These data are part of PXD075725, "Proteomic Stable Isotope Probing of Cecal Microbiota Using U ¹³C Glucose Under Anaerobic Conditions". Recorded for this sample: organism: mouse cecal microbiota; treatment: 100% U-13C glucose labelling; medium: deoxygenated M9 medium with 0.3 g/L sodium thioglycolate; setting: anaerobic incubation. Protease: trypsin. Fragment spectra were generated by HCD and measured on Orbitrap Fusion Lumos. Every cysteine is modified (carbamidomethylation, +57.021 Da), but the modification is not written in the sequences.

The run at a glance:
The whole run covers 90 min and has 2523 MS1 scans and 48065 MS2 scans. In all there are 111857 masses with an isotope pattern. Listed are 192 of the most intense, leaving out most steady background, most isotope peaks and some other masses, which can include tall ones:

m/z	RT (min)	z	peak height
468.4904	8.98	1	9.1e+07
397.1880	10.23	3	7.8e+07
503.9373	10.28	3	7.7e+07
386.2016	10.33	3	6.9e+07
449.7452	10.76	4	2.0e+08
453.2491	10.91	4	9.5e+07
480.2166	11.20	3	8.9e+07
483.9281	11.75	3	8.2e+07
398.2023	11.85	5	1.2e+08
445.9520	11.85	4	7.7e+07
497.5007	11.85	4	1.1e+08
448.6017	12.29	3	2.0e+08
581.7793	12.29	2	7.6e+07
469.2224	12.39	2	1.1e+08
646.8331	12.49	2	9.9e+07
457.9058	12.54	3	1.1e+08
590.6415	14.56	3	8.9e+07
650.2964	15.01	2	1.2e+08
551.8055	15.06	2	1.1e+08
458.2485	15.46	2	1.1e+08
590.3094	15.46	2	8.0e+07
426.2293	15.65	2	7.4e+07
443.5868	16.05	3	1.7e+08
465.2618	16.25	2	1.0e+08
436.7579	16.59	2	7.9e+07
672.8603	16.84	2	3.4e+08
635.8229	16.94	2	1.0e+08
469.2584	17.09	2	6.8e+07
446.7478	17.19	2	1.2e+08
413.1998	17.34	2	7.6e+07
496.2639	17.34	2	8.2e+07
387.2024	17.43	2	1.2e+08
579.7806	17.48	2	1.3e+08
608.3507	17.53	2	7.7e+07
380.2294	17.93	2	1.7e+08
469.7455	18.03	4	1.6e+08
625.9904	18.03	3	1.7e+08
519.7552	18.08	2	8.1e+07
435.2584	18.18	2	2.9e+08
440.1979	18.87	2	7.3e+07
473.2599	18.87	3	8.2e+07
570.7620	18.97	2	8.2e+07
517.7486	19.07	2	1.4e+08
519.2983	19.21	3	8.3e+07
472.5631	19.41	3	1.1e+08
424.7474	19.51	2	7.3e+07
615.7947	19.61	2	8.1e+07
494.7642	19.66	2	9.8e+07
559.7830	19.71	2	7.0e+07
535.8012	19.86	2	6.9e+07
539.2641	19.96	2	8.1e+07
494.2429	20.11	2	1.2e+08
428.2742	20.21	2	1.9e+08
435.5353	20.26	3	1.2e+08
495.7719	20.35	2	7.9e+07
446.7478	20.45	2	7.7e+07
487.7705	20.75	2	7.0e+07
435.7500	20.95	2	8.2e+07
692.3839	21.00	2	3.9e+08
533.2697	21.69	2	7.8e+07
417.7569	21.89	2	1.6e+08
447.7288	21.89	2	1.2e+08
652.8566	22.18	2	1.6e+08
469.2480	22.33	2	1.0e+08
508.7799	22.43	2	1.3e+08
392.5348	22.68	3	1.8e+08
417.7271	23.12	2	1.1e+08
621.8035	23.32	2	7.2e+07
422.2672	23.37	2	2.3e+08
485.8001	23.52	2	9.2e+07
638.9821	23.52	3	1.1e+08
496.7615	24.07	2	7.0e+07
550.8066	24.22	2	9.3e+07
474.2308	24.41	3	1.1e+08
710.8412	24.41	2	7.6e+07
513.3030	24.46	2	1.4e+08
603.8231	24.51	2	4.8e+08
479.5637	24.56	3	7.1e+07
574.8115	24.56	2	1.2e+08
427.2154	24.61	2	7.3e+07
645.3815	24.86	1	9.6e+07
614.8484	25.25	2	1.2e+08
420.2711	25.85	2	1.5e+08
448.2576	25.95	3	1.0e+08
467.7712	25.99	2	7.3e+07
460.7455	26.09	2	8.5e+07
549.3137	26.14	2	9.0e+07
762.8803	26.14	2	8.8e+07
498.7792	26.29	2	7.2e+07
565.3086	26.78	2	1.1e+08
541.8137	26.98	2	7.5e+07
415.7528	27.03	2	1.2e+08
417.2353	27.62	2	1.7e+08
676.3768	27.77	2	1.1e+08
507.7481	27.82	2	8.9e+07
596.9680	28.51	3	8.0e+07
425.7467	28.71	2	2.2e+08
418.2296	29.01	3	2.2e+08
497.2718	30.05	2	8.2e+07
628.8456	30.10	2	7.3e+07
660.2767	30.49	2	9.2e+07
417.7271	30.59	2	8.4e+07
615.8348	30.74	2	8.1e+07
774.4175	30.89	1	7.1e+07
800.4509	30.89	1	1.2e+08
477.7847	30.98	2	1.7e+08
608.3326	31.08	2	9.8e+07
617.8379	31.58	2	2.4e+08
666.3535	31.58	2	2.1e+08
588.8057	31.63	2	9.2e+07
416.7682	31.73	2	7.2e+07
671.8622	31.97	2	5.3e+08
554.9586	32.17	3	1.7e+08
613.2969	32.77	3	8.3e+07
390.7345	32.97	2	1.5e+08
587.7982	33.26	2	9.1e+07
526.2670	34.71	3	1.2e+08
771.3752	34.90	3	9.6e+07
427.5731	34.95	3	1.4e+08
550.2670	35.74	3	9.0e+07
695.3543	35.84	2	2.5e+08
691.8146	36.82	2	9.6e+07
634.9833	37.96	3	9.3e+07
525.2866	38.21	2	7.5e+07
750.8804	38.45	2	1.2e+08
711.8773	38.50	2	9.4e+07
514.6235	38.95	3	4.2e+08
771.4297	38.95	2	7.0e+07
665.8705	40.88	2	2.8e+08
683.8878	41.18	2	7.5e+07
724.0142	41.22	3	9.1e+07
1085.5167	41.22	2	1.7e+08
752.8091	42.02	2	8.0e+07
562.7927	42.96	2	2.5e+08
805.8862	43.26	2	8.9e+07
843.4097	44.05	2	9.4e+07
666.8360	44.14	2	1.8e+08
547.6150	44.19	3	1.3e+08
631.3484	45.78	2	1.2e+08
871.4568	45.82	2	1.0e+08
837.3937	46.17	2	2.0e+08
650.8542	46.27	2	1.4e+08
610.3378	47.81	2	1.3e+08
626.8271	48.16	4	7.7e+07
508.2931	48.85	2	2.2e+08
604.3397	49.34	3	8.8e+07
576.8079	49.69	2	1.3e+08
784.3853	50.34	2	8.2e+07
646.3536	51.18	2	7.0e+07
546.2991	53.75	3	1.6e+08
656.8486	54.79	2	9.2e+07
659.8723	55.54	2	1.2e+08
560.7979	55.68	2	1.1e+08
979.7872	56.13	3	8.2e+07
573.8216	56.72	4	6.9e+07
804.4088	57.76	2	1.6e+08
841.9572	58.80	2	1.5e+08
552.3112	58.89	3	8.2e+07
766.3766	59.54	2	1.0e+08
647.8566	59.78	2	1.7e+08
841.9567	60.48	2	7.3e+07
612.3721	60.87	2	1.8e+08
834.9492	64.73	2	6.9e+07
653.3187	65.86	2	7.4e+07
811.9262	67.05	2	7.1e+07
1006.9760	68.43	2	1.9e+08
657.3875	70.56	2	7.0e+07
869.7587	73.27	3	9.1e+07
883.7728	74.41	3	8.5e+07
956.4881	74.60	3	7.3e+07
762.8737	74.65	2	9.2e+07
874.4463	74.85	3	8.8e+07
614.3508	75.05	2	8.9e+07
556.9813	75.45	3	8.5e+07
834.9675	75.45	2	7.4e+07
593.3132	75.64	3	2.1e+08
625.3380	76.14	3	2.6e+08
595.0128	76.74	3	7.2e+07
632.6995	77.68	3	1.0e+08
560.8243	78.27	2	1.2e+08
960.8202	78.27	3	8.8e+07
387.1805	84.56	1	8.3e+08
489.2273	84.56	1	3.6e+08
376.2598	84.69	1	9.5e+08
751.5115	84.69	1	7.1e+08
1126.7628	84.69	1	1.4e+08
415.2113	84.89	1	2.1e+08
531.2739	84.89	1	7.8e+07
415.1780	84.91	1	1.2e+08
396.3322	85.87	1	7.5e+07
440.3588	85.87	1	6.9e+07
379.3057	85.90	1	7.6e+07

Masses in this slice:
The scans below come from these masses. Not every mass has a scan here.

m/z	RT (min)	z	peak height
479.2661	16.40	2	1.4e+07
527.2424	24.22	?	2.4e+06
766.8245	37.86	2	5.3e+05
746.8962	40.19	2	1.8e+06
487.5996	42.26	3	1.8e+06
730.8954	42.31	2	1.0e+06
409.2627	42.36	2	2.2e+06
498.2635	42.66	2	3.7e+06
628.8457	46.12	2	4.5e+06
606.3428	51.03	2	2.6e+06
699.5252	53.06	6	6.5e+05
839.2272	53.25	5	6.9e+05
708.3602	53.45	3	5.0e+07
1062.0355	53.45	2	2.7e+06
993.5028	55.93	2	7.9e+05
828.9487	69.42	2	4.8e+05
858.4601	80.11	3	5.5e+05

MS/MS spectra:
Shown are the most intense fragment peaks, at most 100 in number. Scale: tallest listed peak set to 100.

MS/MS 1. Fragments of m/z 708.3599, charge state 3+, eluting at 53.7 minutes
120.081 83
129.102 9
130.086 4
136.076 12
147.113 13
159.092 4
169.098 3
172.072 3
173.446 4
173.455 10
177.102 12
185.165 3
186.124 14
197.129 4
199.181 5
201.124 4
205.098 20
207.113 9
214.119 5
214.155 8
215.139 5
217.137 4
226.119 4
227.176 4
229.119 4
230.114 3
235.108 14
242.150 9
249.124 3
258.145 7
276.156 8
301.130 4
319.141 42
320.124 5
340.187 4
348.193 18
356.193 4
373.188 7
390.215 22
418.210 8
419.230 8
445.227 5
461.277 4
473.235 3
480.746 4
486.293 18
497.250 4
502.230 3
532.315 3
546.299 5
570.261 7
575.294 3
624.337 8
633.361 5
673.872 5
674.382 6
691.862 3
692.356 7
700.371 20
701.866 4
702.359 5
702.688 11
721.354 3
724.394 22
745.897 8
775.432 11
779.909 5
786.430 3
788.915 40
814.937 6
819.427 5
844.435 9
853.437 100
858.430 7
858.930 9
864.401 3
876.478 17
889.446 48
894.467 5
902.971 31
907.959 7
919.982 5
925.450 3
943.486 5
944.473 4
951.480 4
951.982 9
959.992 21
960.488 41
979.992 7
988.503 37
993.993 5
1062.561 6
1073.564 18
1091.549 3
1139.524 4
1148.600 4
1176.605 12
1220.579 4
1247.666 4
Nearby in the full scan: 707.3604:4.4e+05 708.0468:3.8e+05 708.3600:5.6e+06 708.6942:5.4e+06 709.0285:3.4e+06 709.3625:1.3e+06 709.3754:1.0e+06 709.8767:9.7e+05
Interpretation: FGNVEETVVTREEFPLEK
Match confidence: 99%
Labelled peaks: [(120.081, "imm. F"), (129.102, "y1-H2O"), (130.086, "y1-NH3"), (147.113, "y1"), (172.072, "int GN"), (177.102, "a2"), (186.124, "int NV-CO"), (201.124, "int TV"), (205.098, "b2"), (214.119, "int NV"), (229.119, "int VE"), (258.145, "y2-H2O"), (276.156, "y2"), (301.130, "b3-H2O"), (319.141, "b3"), (340.187, "int PLE"), (373.188, "y6-NH3^2"), (390.215, "a4"), (418.210, "b4"), (486.293, "y4"), (624.337, "y10^2"), (633.361, "y5"), (673.872, "y11^2"), (702.359, "precursor-H2O^3"), (702.688, "precursor-NH3^3"), (724.394, "y12^2"), (779.909, "y13-H2O^2"), (788.915, "y13^2"), (844.435, "y14-H2O^2"), (853.437, "y14^2"), (902.971, "y15^2"), (951.480, "y16-NH3^2"), (951.982, "y16-NH3^2 13C"), (959.992, "y16^2"), (960.488, "y16^2 13C"), (988.503, "y17^2"), (1148.600, "y9"), (1247.666, "y10")]

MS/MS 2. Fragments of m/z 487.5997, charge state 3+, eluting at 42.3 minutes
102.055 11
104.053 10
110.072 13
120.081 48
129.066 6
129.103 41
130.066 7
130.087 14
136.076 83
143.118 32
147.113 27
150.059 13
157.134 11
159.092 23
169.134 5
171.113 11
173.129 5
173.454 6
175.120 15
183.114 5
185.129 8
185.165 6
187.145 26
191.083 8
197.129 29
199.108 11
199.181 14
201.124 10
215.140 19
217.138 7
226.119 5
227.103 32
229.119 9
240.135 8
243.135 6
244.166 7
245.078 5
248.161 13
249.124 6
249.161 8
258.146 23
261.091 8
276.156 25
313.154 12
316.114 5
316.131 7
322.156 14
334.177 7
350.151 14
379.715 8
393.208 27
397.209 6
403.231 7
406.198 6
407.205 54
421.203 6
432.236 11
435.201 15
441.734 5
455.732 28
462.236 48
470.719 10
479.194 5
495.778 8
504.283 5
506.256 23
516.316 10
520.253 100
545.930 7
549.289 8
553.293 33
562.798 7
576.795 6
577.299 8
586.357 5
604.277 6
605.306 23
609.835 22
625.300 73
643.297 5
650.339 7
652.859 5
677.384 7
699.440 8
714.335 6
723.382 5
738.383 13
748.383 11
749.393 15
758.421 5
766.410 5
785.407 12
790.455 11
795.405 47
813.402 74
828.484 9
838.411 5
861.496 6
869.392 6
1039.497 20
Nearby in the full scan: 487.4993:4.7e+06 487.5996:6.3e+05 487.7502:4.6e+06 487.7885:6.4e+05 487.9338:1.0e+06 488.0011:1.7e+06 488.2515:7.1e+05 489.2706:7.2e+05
Interpretation: EIIDEALKTAETK
Match confidence: 90%
Labelled peaks: [(102.055, "a1"), (129.103, "y1-H2O"), (130.087, "y1-NH3"), (147.113, "y1"), (215.140, "a2"), (243.135, "b2"), (248.161, "y2"), (495.778, "y9^2"), (549.289, "y5"), (553.293, "y10^2"), (609.835, "y11^2"), (677.384, "y6")]
Looks chimeric with: VAHREGYPEIGLYWEK (4+), giving b2 171.113, y2 276.156, y3 462.236, y4 625.300, b6 650.339, y5 738.383, y6 795.405, b7 813.402, b9 1039.497

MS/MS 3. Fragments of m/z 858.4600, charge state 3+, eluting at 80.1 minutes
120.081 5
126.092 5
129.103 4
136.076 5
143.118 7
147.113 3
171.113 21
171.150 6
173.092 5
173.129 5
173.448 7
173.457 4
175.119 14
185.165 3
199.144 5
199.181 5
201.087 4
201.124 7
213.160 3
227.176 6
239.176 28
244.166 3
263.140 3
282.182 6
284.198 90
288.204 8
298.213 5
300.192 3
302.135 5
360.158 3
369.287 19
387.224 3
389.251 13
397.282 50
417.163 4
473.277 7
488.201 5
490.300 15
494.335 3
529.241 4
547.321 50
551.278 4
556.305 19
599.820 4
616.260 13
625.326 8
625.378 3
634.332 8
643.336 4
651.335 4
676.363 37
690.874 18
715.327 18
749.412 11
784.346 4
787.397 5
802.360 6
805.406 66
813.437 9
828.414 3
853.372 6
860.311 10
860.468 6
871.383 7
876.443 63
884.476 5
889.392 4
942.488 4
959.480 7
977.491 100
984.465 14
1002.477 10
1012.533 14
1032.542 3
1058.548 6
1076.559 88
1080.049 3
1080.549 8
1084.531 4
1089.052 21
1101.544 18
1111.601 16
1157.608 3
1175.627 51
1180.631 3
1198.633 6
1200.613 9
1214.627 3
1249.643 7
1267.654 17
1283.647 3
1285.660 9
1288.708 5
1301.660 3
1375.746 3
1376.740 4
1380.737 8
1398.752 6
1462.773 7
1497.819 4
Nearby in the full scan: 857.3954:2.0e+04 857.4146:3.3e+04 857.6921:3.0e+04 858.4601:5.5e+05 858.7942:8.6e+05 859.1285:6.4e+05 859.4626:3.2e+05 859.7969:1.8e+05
Interpretation: VAILPMGMAQVSSIVVTAEEGTTLR
Match confidence: 99%
Labelled peaks: [(143.118, "a2"), (171.113, "b2"), (171.150, "int VV-CO"), (173.092, "int TA"), (173.129, "int SI-CO"), (175.119, "y1"), (185.165, "int IV-CO"), (199.144, "int VV"), (199.181, "int IL-CO"), (201.087, "int AE"), (201.124, "int SI"), (213.160, "int IV"), (227.176, "int IL"), (282.182, "int SIV-H2O"), (284.198, "b3"), (288.204, "y2"), (298.213, "int AIL"), (300.192, "int SIV"), (302.135, "int TAE"), (369.287, "a4"), (387.224, "int VSSI"), (389.251, "y3"), (397.282, "b4"), (417.163, "int PMGM"), (473.277, "y4-NH3"), (488.201, "int PMGMA"), (490.300, "y4"), (494.335, "b5"), (547.321, "y5"), (616.260, "int PMGMAQ"), (625.378, "b6"), (676.363, "y6"), (787.397, "y7-H2O"), (805.406, "y7"), (813.437, "b8"), (876.443, "y8"), (884.476, "b9"), (959.480, "y9-H2O"), (977.491, "y9"), (1012.533, "b10"), (1058.548, "y10-H2O"), (1076.559, "y10"), (1080.049, "y21-H2O^2"), (1080.549, "y21-NH3^2"), (1089.052, "y21^2"), (1111.601, "b11"), (1157.608, "y11-H2O"), (1175.627, "y11"), (1180.631, "b12-H2O"), (1198.633, "b12"), (1267.654, "b13-H2O"), (1285.660, "b13"), (1288.708, "y12"), (1375.746, "y13"), (1376.740, "y13 13C"), (1380.737, "b14-H2O"), (1398.752, "b14"), (1462.773, "y14"), (1497.819, "b15")]

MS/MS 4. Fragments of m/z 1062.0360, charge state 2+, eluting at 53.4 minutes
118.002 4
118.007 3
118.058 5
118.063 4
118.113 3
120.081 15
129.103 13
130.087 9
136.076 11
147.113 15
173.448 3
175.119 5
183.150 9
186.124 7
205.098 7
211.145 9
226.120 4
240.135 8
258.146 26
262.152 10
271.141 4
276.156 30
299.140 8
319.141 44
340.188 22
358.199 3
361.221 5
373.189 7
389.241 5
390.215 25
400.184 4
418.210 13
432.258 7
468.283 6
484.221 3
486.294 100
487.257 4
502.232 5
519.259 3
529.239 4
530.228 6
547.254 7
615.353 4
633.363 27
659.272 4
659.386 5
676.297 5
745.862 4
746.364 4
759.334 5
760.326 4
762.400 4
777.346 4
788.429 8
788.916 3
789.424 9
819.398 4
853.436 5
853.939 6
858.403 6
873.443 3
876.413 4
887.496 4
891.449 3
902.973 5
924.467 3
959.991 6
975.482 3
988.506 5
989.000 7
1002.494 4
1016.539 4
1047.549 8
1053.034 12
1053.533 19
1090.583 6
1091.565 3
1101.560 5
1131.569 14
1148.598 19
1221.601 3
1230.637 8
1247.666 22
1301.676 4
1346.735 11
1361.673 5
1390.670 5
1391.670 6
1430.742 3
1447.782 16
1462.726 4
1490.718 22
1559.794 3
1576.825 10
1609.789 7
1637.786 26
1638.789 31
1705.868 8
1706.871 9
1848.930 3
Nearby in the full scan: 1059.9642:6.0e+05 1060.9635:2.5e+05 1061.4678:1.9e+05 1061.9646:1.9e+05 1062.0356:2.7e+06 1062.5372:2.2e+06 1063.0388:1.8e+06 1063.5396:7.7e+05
The same neutral mass as scan 1, at another charge and at about the same time. Shared peaks include scan 1's y5, y9, y10, y13^2, y14^2, y15^2, y16^2 and y17^2.
Interpretation: FGNVEETVVTREEFPLEK
Match confidence: 99%
Labelled peaks: [(120.081, "imm. F"), (129.103, "y1-H2O"), (130.087, "y1-NH3"), (147.113, "y1"), (183.150, "int PL-CO"), (205.098, "b2"), (211.145, "int PL"), (258.146, "y2-H2O"), (271.141, "int GNV"), (276.156, "y2"), (319.141, "b3"), (340.188, "int PLE"), (389.241, "y3"), (390.215, "a4"), (400.184, "int GNVE"), (418.210, "b4"), (468.283, "y4-H2O"), (486.294, "y4"), (487.257, "int EFPL"), (519.259, "a5"), (529.239, "b5-H2O"), (530.228, "b5-NH3"), (547.254, "b5"), (615.353, "y5-H2O"), (633.363, "y5"), (659.272, "b6-NH3"), (676.297, "b6"), (745.862, "b13^2"), (746.364, "b13^2 13C"), (759.334, "b7-H2O"), (762.400, "y6"), (777.346, "b7"), (788.916, "y13^2"), (819.398, "b14^2"), (853.436, "y14^2"), (853.939, "y14^2 13C"), (858.403, "b8-H2O"), (873.443, "y7-H2O"), (876.413, "b8"), (891.449, "y7"), (902.973, "y15^2"), (924.467, "b16^2"), (959.991, "y16^2"), (975.482, "b9"), (988.506, "y17^2"), (989.000, "y17^2 13C"), (1047.549, "y8"), (1053.034, "precursor-H2O^2"), (1053.533, "precursor-NH3^2"), (1131.569, "y9-NH3"), (1148.598, "y9"), (1230.637, "y10-NH3"), (1247.666, "y10"), (1346.735, "y11"), (1361.673, "b12"), (1447.782, "y12"), (1462.726, "a13"), (1490.718, "b13"), (1559.794, "y13-NH3"), (1576.825, "y13"), (1609.789, "a14"), (1637.786, "b14"), (1638.789, "b14 13C"), (1705.868, "y14"), (1706.871, "y14 13C")]

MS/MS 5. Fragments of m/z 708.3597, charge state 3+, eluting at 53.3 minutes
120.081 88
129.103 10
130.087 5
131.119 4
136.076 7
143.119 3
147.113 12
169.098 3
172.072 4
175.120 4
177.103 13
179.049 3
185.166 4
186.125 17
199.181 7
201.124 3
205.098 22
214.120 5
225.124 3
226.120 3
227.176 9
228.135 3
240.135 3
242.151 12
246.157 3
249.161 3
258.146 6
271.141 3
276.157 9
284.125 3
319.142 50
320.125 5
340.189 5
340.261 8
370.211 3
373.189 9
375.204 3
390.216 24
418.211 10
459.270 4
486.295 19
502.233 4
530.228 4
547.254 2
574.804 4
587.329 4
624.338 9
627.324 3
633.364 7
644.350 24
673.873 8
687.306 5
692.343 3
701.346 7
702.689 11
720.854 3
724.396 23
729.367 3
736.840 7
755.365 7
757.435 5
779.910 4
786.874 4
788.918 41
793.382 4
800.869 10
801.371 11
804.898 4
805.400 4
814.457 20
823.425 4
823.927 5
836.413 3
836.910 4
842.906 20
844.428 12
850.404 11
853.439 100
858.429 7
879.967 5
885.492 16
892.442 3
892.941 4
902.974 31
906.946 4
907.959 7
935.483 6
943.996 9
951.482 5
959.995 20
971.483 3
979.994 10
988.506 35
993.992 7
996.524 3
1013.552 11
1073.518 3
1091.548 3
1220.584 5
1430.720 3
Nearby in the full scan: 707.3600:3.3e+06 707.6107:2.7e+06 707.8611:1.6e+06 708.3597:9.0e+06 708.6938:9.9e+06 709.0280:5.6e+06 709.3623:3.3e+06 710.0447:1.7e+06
The same neutral mass as scan 4, at another charge and at about the same time. Shared peaks include that scan's y2, y4, y5, y13^2, y14^2, y15^2, y16^2 and y17^2.
Interpretation: FGNVEETVVTREEFPLEK
Match confidence: 99%
Labelled peaks: [(120.081, "imm. F"), (129.103, "y1-H2O"), (130.087, "y1-NH3"), (147.113, "y1"), (172.072, "int GN"), (177.103, "a2"), (186.125, "int NV-CO"), (201.124, "int TV"), (205.098, "b2"), (214.120, "int NV"), (258.146, "y2-H2O"), (271.141, "int GNV"), (276.157, "y2"), (319.142, "b3"), (340.189, "int PLE"), (373.189, "y6-NH3^2"), (390.216, "a4"), (418.211, "b4"), (486.295, "y4"), (530.228, "b5-NH3"), (547.254, "b5"), (574.804, "y9^2"), (624.338, "y10^2"), (633.364, "y5"), (673.873, "y11^2"), (702.689, "precursor-NH3^3"), (724.396, "y12^2"), (779.910, "y13-H2O^2"), (788.918, "y13^2"), (844.428, "y14-H2O^2"), (853.439, "y14^2"), (902.974, "y15^2"), (951.482, "y16-NH3^2"), (959.995, "y16^2"), (988.506, "y17^2")]

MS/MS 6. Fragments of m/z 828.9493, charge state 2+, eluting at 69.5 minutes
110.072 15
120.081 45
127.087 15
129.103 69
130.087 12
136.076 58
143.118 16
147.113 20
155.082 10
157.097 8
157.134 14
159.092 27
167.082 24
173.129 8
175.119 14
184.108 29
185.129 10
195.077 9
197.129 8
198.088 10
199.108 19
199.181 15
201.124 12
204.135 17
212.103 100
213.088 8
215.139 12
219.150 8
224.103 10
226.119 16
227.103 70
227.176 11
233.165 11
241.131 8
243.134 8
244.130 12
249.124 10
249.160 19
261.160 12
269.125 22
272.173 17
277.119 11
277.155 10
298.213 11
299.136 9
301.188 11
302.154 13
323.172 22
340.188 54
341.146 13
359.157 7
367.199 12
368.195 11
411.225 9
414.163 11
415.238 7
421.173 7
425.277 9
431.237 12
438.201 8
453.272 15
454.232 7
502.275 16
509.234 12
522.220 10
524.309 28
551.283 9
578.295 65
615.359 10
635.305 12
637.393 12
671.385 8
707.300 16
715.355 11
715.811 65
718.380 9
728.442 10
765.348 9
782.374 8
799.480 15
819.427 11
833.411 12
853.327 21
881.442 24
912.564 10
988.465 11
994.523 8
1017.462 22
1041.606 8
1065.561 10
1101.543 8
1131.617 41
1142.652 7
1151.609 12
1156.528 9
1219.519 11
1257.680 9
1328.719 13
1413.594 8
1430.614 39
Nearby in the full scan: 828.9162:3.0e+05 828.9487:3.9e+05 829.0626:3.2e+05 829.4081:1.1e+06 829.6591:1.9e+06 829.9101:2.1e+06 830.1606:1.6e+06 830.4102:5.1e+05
Interpretation: GTGIADTELALLAGAQR
Match confidence: 90%
Labelled peaks: [(175.119, "y1"), (198.088, "b3-H2O"), (431.237, "y4"), (502.275, "y5"), (615.359, "y6"), (728.442, "y7"), (799.480, "y8"), (912.564, "y9"), (1041.606, "y10"), (1142.652, "y11"), (1257.680, "y12"), (1328.719, "y13")]
Looks chimeric with: VGPNPEIIAIYDDKIFVPNSDGMNHPNYGK (4+), giving y1 147.113, b2 157.097, y2 204.135, y3 367.199, b4 368.195, y5 578.295, y6 715.355, y9 1017.462, y11 1219.519, y13 1430.614

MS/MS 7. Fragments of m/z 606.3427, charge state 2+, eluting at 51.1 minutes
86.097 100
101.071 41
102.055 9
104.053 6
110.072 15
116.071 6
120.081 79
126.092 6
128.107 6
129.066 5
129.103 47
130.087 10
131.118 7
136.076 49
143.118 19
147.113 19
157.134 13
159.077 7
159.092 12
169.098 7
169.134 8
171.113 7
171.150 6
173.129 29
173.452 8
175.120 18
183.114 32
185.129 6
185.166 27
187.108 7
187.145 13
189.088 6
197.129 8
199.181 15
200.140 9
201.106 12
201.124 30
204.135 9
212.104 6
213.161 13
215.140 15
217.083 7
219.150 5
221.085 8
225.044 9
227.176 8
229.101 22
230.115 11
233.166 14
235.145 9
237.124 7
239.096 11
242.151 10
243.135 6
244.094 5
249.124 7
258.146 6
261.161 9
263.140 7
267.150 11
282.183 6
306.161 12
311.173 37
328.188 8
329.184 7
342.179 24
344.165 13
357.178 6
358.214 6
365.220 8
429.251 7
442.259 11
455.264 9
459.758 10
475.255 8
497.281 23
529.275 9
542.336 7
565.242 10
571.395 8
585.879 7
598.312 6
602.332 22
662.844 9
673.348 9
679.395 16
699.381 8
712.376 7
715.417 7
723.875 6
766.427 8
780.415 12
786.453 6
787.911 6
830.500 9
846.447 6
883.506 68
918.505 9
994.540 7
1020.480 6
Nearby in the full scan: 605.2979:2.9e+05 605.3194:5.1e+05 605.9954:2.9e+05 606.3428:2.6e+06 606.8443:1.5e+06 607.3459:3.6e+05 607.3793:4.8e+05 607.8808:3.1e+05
Interpretation: VTQPAIFLHSV
Match confidence: 99%
Labelled peaks: [(86.097, "imm. L/I"), (101.071, "imm. Q"), (110.072, "imm. H"), (120.081, "imm. F"), (173.129, "a2"), (183.114, "b2-H2O"), (187.108, "y2-H2O"), (201.124, "b2"), (282.183, "int PAI"), (311.173, "b3-H2O"), (329.184, "b3"), (342.179, "y3"), (358.214, "y6^2"), (429.251, "int PAIF"), (442.259, "y8^2"), (455.264, "y4"), (497.281, "b5"), (542.336, "int PAIFL"), (602.332, "y5"), (679.395, "int PAIFLH"), (715.417, "y6"), (786.453, "y7"), (883.506, "y8"), (994.540, "y9-NH3")]

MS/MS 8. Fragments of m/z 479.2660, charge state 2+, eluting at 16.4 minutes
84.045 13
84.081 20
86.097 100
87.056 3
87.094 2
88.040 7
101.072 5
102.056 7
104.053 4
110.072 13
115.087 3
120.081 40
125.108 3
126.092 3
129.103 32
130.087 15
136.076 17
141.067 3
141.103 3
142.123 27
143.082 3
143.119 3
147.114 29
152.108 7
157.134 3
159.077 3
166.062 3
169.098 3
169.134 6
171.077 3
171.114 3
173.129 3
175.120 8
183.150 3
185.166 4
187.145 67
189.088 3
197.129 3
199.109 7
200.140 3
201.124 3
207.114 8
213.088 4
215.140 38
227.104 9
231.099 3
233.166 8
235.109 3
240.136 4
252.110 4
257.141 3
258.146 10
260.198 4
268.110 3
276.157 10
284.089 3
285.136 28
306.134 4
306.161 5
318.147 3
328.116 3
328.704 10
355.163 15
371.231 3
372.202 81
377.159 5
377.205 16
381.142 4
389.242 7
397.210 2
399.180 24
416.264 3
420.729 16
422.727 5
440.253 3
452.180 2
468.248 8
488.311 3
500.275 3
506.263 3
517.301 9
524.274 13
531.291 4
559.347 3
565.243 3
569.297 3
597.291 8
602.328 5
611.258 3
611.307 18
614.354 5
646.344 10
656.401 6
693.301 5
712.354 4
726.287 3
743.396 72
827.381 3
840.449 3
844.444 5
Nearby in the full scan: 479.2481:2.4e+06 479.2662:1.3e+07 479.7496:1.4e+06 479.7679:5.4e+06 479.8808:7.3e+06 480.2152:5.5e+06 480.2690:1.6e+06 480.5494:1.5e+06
Interpretation: ITPEQLEK
Match confidence: 99%
Labelled peaks: [(84.045, "imm. E-H2O"), (84.081, "imm. K-NH3"), (86.097, "imm. L/I"), (101.072, "imm. Q"), (102.056, "imm. E"), (129.103, "y1-H2O"), (130.087, "y1-NH3"), (147.114, "y1"), (171.114, "int TP-CO"), (187.145, "a2"), (197.129, "b2-H2O"), (199.109, "int TP"), (215.140, "b2"), (227.104, "int PE"), (258.146, "y2-H2O"), (276.157, "y2"), (355.163, "int PEQ"), (371.231, "y3-H2O"), (372.202, "y6^2"), (389.242, "y3"), (422.727, "y7^2"), (468.248, "int PEQL"), (500.275, "y4-NH3"), (517.301, "y4"), (569.297, "b5"), (597.291, "int PEQLE"), (646.344, "y5"), (743.396, "y6"), (844.444, "y7")]
Looks chimeric with: FHNPDDTSFTEK (3+), giving b2 285.136, y3 377.205, b3 399.180, y4 524.274, b5 611.258, y5 611.307, y6 712.354, b6 726.287, y7 827.381

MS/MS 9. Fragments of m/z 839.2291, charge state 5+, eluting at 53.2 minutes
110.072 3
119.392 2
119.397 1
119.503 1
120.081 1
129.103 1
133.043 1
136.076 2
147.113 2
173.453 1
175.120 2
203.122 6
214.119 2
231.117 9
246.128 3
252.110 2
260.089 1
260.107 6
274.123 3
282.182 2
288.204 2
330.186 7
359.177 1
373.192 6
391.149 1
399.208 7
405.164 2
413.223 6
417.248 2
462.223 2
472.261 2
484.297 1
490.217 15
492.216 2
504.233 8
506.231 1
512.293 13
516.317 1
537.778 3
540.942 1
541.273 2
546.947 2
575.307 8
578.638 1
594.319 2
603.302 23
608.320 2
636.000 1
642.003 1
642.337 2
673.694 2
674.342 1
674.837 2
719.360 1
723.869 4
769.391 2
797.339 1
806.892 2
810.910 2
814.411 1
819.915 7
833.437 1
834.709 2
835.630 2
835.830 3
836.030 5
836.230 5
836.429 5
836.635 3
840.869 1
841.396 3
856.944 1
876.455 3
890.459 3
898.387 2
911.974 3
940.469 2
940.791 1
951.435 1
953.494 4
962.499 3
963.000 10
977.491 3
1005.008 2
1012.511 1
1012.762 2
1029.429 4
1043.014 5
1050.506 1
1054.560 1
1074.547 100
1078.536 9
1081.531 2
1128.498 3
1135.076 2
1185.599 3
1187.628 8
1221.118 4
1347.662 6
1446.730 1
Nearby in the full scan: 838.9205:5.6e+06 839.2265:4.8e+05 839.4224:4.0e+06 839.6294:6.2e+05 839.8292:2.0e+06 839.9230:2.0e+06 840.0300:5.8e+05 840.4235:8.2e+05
Interpretation: HNQLLMTRPAFGGNTIATIACPDNRPQMATVRPGVMQK
Match confidence: 90%
Labelled peaks: [(110.072, "imm. H"), (120.081, "imm. F"), (129.103, "y1-H2O"), (133.043, "imm. C(cam)"), (147.113, "y1"), (252.110, "b2"), (260.107, "int QM"), (330.186, "y6^2"), (359.177, "int VMQ"), (537.778, "b9-NH3^2"), (546.947, "b15^3"), (608.320, "b17^3"), (642.003, "b18^3"), (642.337, "y17^3"), (719.360, "y19^3"), (769.391, "b14^2"), (810.910, "b15-H2O^2"), (814.411, "y22^3"), (819.915, "b15^2"), (835.630, "precursor-H2O^5"), (835.830, "precursor-NH3^5"), (836.030, "precursor-NH3^5 13C"), (836.230, "precursor-NH3^5 13C2"), (836.429, "precursor-NH3^5 13C3"), (876.455, "b16^2"), (911.974, "b17^2"), (953.494, "b18-H2O^2"), (962.499, "b18^2"), (963.000, "y17^2"), (1043.014, "y18^2"), (1054.560, "b20^2"), (1074.547, "b9-NH3"), (1078.536, "y19^2"), (1135.076, "y20^2"), (1185.599, "y21^2"), (1221.118, "y22^2")]
Looks chimeric with: MVVCIPSGSTEVEIR (2+), giving y1 175.120, b2 231.117, y2 288.204, y3 417.248, b4 490.217, y4 516.317, b5 603.302, y7 833.437, y8 890.459, y9 977.491, y11 1187.628, y12 1347.662, y13 1446.730

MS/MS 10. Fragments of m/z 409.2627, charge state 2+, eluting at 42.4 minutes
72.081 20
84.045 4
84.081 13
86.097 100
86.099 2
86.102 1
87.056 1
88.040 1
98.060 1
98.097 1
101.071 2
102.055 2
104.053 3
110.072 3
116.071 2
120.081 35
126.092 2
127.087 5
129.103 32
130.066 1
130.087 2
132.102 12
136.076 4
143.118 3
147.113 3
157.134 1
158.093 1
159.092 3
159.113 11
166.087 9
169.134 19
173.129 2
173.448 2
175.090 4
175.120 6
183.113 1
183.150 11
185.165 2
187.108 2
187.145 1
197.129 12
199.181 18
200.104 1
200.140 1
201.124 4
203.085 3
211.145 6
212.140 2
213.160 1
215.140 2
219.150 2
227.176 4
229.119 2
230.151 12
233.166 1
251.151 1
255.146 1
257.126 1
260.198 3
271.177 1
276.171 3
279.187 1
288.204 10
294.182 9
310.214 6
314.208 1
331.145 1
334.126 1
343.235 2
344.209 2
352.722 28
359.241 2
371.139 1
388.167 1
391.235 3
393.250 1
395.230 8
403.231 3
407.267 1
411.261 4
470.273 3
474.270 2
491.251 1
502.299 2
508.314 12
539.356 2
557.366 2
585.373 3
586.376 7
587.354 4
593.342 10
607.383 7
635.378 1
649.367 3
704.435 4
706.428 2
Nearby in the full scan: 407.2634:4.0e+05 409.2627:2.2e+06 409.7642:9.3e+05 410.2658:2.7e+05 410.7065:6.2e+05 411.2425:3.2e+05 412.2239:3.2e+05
Interpretation: LPVITKF
Match confidence: 98%
Labelled peaks: [(72.081, "imm. V"), (84.081, "imm. K-NH3"), (86.097, "imm. L/I"), (120.081, "imm. F"), (166.087, "y1"), (169.134, "int PV-CO"), (183.150, "a2"), (185.165, "int VI-CO"), (187.145, "int IT-CO"), (197.129, "int PV"), (211.145, "b2"), (212.140, "int TK-H2O"), (213.160, "int VI"), (215.140, "int IT"), (230.151, "int TK"), (276.171, "y2-H2O"), (294.182, "y2"), (310.214, "b3"), (314.208, "int VIT"), (343.235, "int ITK"), (344.209, "y6-NH3^2"), (352.722, "y6^2"), (395.230, "y3"), (411.261, "int PVIT"), (508.314, "y4"), (539.356, "int PVITK"), (607.383, "y5"), (704.435, "y6")]

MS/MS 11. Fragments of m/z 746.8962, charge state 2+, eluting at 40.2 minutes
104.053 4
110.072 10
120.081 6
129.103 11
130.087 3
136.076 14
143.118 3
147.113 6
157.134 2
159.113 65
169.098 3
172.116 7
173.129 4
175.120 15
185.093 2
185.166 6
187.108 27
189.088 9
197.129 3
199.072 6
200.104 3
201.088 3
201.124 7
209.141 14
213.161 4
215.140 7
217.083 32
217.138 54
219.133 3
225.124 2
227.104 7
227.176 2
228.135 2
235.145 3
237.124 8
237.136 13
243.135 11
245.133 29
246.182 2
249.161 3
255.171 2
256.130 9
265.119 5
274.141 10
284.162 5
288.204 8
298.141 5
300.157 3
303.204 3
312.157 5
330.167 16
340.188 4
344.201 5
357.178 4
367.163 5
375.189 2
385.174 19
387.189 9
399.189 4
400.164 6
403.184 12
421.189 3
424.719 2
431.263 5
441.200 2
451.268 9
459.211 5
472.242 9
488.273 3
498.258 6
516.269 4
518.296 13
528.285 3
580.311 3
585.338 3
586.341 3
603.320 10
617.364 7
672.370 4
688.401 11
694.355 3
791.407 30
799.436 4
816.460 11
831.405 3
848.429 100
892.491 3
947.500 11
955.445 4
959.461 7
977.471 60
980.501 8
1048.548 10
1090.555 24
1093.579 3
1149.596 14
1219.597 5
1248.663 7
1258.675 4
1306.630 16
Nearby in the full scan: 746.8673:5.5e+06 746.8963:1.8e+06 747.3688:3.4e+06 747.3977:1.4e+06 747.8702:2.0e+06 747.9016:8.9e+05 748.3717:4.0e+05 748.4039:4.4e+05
Interpretation: MIVTTMQAVSGAGVK
Match confidence: 99%
Labelled peaks: [(104.053, "imm. M"), (129.103, "y1-H2O"), (130.087, "y1-NH3"), (147.113, "y1"), (217.138, "a2"), (228.135, "int AGV"), (245.133, "b2"), (246.182, "y2"), (303.204, "y3"), (344.201, "b3"), (431.263, "y5"), (516.269, "y11-NH3^2"), (518.296, "y6"), (528.285, "b5-H2O"), (617.364, "y7"), (672.370, "y14-H2O^2"), (688.401, "y8"), (799.436, "y9-NH3"), (816.460, "y9"), (947.500, "y10"), (1048.548, "y11"), (1149.596, "y12"), (1248.663, "y13")]

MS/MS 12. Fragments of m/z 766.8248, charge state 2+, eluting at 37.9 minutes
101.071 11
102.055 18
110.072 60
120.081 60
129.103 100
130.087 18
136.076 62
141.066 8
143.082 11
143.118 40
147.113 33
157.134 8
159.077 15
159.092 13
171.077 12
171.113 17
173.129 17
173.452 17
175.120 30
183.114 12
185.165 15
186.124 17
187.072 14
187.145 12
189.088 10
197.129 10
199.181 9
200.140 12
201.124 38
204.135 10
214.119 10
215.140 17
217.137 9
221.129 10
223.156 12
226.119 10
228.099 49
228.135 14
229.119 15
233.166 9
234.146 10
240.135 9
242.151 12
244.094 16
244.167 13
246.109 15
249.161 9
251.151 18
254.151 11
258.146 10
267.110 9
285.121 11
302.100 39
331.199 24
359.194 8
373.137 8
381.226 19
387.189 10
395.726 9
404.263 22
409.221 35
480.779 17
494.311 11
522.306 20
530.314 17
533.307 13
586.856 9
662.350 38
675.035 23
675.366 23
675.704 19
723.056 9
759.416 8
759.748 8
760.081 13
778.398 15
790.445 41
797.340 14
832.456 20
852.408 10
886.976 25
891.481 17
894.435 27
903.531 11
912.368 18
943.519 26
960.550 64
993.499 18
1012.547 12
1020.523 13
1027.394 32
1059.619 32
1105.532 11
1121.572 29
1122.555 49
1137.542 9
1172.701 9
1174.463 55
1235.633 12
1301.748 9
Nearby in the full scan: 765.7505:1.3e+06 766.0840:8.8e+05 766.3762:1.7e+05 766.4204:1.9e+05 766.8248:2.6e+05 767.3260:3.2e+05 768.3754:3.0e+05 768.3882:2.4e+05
Interpretation: STGIFDDNCNSFR
Match confidence: 99%
Labelled peaks: [(120.081, "imm. F"), (171.077, "b2-H2O"), (175.120, "y1"), (189.088, "b2"), (228.099, "b3-H2O"), (246.109, "b3"), (331.199, "a4"), (359.194, "b4"), (409.221, "y3"), (797.340, "y6"), (912.368, "y7"), (1027.394, "y8"), (1174.463, "y9")]

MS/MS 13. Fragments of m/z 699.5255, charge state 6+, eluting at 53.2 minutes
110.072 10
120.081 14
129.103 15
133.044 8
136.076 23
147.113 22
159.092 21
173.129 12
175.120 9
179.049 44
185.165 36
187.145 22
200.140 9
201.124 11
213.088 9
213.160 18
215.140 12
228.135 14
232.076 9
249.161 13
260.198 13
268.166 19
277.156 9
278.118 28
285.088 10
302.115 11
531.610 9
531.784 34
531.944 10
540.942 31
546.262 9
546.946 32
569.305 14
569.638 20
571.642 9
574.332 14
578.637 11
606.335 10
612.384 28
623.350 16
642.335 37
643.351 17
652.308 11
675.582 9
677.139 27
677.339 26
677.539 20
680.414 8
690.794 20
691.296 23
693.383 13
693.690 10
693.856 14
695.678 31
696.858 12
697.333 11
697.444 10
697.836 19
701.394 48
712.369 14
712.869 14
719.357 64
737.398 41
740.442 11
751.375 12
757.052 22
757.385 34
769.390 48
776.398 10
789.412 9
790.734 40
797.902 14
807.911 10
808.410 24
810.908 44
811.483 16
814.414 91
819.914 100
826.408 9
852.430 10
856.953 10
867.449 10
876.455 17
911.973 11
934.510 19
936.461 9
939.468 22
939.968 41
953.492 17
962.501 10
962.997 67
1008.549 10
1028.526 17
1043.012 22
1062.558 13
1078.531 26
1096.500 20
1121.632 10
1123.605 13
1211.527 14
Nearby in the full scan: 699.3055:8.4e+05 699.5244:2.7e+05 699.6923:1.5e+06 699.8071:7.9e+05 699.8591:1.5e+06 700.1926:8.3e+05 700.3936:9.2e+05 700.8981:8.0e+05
Same neutral mass as scan 9, at another charge and at about the same time. Shared peaks include scan 9's b18^2, y1, y17^2, y17^3, y18^2, y19^2, y19^3 and y22^3.
Interpretation: HNQLLMTRPAFGGNTIATIACPDNRPQMATVRPGVMQK
Match confidence: 90%
Labelled peaks: [(110.072, "imm. H"), (120.081, "imm. F"), (129.103, "y1-H2O"), (133.044, "imm. C(cam)"), (147.113, "y1"), (546.946, "b15^3"), (571.642, "y15^3"), (606.335, "b5"), (642.335, "y17^3"), (695.678, "y18^3"), (712.369, "b13^2"), (712.869, "b13^2 13C"), (719.357, "y19^3"), (757.052, "y20^3"), (757.385, "y20^3 13C"), (769.390, "b14^2"), (790.734, "y21^3"), (810.908, "b15-H2O^2"), (814.414, "y22^3"), (819.914, "b15^2"), (856.953, "y15^2"), (867.449, "b16-H2O^2"), (876.455, "b16^2"), (911.973, "b17^2"), (953.492, "b18-H2O^2"), (962.501, "b18^2"), (962.997, "y17^2"), (1043.012, "y18^2"), (1078.531, "y19^2")]

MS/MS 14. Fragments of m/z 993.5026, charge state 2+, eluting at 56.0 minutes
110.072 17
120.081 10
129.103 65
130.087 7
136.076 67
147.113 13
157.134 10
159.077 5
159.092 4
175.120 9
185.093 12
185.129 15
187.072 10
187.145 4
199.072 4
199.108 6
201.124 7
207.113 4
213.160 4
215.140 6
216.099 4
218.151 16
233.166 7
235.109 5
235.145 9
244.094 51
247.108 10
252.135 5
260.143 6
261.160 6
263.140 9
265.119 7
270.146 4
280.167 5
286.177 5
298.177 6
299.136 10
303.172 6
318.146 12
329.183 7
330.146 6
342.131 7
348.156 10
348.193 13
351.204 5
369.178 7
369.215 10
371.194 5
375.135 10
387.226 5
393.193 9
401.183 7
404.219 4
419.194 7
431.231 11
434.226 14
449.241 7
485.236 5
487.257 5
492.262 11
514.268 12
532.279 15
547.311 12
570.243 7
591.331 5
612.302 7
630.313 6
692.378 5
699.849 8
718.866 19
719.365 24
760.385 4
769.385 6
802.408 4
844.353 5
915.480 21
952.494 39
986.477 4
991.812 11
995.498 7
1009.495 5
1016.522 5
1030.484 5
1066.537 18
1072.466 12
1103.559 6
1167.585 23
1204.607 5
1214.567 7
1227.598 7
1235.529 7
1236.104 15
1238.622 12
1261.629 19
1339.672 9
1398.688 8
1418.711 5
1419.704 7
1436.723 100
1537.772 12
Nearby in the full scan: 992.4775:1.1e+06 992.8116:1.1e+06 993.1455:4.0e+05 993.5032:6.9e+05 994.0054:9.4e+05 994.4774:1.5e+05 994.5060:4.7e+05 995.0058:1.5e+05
Interpretation: LAYTTPTATNPYTVVMSR
Match confidence: 99%
Labelled peaks: [(136.076, "imm. Y"), (157.134, "a2"), (175.120, "y1"), (185.129, "b2"), (252.135, "int PTA-H2O"), (270.146, "int PTA"), (318.146, "int VMS"), (348.193, "b3"), (371.194, "int TPTA"), (393.193, "y3"), (431.231, "b4-H2O"), (449.241, "b4"), (485.236, "int PTATN"), (492.262, "y4"), (532.279, "b5-H2O"), (591.331, "y5"), (692.378, "y6"), (718.866, "y13^2"), (719.365, "y13^2 13C"), (760.385, "y14-H2O^2"), (769.385, "y14^2"), (952.494, "y8"), (1066.537, "y9"), (1167.585, "y10"), (1238.622, "y11"), (1339.672, "y12"), (1418.711, "y13-H2O"), (1419.704, "y13-NH3"), (1436.723, "y13"), (1537.772, "y14")]

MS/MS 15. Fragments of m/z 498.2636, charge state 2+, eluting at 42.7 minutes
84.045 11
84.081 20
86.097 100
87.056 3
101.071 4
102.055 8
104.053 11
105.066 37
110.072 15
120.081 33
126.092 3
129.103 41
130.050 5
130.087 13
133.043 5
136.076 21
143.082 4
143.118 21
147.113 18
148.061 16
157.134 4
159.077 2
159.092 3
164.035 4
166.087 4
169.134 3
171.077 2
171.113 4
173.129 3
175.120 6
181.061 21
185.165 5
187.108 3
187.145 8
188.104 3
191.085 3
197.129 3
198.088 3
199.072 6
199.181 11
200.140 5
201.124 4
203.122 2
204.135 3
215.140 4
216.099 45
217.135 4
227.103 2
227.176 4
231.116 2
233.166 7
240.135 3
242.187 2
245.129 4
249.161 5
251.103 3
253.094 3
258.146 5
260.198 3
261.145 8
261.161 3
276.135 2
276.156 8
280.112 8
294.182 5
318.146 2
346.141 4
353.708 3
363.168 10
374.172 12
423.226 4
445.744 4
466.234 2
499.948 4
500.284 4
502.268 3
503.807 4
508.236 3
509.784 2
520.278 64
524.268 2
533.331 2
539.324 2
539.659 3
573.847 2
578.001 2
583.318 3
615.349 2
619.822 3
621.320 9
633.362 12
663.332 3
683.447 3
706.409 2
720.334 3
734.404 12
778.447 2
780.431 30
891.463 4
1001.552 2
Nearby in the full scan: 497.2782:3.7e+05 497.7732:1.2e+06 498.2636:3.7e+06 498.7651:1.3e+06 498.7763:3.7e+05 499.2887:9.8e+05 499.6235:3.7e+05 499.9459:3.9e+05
Interpretation: SQFLPFEK
Match confidence: 99%
Labelled peaks: [(84.045, "imm. E-H2O"), (84.081, "imm. K-NH3"), (86.097, "imm. L/I"), (101.071, "imm. Q"), (102.055, "imm. E"), (120.081, "imm. F"), (129.103, "y1-H2O"), (130.087, "y1-NH3"), (147.113, "y1"), (188.104, "a2"), (198.088, "b2-H2O"), (199.072, "b2-NH3"), (216.099, "b2"), (217.135, "int PF-CO"), (233.166, "int FL-CO"), (245.129, "int PF"), (258.146, "y2-H2O"), (261.161, "int FL"), (276.135, "int QF"), (276.156, "y2"), (346.141, "b3-NH3"), (363.168, "b3"), (374.172, "int PFE"), (423.226, "y3"), (445.744, "y7-H2O^2"), (502.268, "y4-H2O"), (520.278, "y4"), (615.349, "y5-H2O"), (633.362, "y5"), (780.431, "y6"), (891.463, "y7-NH3")]

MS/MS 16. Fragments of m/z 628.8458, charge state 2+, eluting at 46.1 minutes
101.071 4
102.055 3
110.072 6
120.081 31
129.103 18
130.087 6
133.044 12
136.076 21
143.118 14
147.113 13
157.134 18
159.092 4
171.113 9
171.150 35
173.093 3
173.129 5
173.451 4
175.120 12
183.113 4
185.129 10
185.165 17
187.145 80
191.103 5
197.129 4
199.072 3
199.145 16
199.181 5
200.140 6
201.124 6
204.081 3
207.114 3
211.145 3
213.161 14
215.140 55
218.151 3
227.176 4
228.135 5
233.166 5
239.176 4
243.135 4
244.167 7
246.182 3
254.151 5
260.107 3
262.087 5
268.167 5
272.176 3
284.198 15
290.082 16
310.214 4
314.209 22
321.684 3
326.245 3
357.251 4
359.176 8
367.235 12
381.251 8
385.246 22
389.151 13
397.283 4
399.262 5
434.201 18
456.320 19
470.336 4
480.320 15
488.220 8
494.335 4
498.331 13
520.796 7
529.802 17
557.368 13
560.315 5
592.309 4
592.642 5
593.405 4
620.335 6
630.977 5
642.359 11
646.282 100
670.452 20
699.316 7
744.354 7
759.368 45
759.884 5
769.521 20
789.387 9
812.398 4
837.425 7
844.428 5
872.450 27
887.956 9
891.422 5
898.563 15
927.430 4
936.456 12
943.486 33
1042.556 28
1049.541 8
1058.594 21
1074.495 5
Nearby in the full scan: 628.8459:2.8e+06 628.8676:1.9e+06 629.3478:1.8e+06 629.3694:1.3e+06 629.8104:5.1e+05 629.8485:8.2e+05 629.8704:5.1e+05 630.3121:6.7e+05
Interpretation: TIVALLPDSGDR
Match confidence: 99%
Labelled peaks: [(143.118, "int VA-CO"), (157.134, "int AL-CO"), (171.113, "int VA"), (175.120, "y1"), (185.129, "int AL"), (185.165, "int IV-CO"), (187.145, "a2"), (197.129, "b2-H2O"), (199.181, "int LL-CO"), (211.145, "int LP"), (213.161, "int IV"), (215.140, "b2"), (227.176, "int LL"), (284.198, "int IVA"), (314.209, "b3"), (357.251, "a4"), (367.235, "b4-H2O"), (385.246, "b4"), (397.283, "int IVAL"), (434.201, "y4"), (470.336, "a5"), (480.320, "b5-H2O"), (498.331, "b5"), (593.405, "b6-H2O"), (620.335, "precursor-NH3^2"), (646.282, "y6"), (759.368, "y7"), (872.450, "y8"), (943.486, "y9"), (1042.556, "y10")]
Looks chimeric with: VVCEVLTPLVK (2+), giving y1 147.113, b2 199.145, y2 246.182, b3 359.176, y4 456.320, b4 488.220, y5 557.368, y6 670.452, y7 769.521, y8 898.563, y9 1058.594

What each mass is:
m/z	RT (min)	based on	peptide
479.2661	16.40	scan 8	ITPEQLEK
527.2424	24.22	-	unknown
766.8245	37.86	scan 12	STGIFDDNCNSFR
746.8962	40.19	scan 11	MIVTTMQAVSGAGVK
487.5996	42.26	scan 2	EIIDEALKTAETK
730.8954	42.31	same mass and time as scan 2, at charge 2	EIIDEALKTAETK
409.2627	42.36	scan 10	LPVITKF
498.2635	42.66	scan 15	SQFLPFEK
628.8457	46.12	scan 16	TIVALLPDSGDR
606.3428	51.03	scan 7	VTQPAIFLHSV
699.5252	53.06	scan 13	HNQLLMTRPAFGGNTIATIACPDNRPQMATVRPGVMQK
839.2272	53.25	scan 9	HNQLLMTRPAFGGNTIATIACPDNRPQMATVRPGVMQK
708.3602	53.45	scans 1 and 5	FGNVEETVVTREEFPLEK
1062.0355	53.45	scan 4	FGNVEETVVTREEFPLEK
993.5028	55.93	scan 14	LAYTTPTATNPYTVVMSR
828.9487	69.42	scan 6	GTGIADTELALLAGAQR
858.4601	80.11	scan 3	VAILPMGMAQVSSIVVTAEEGTTLR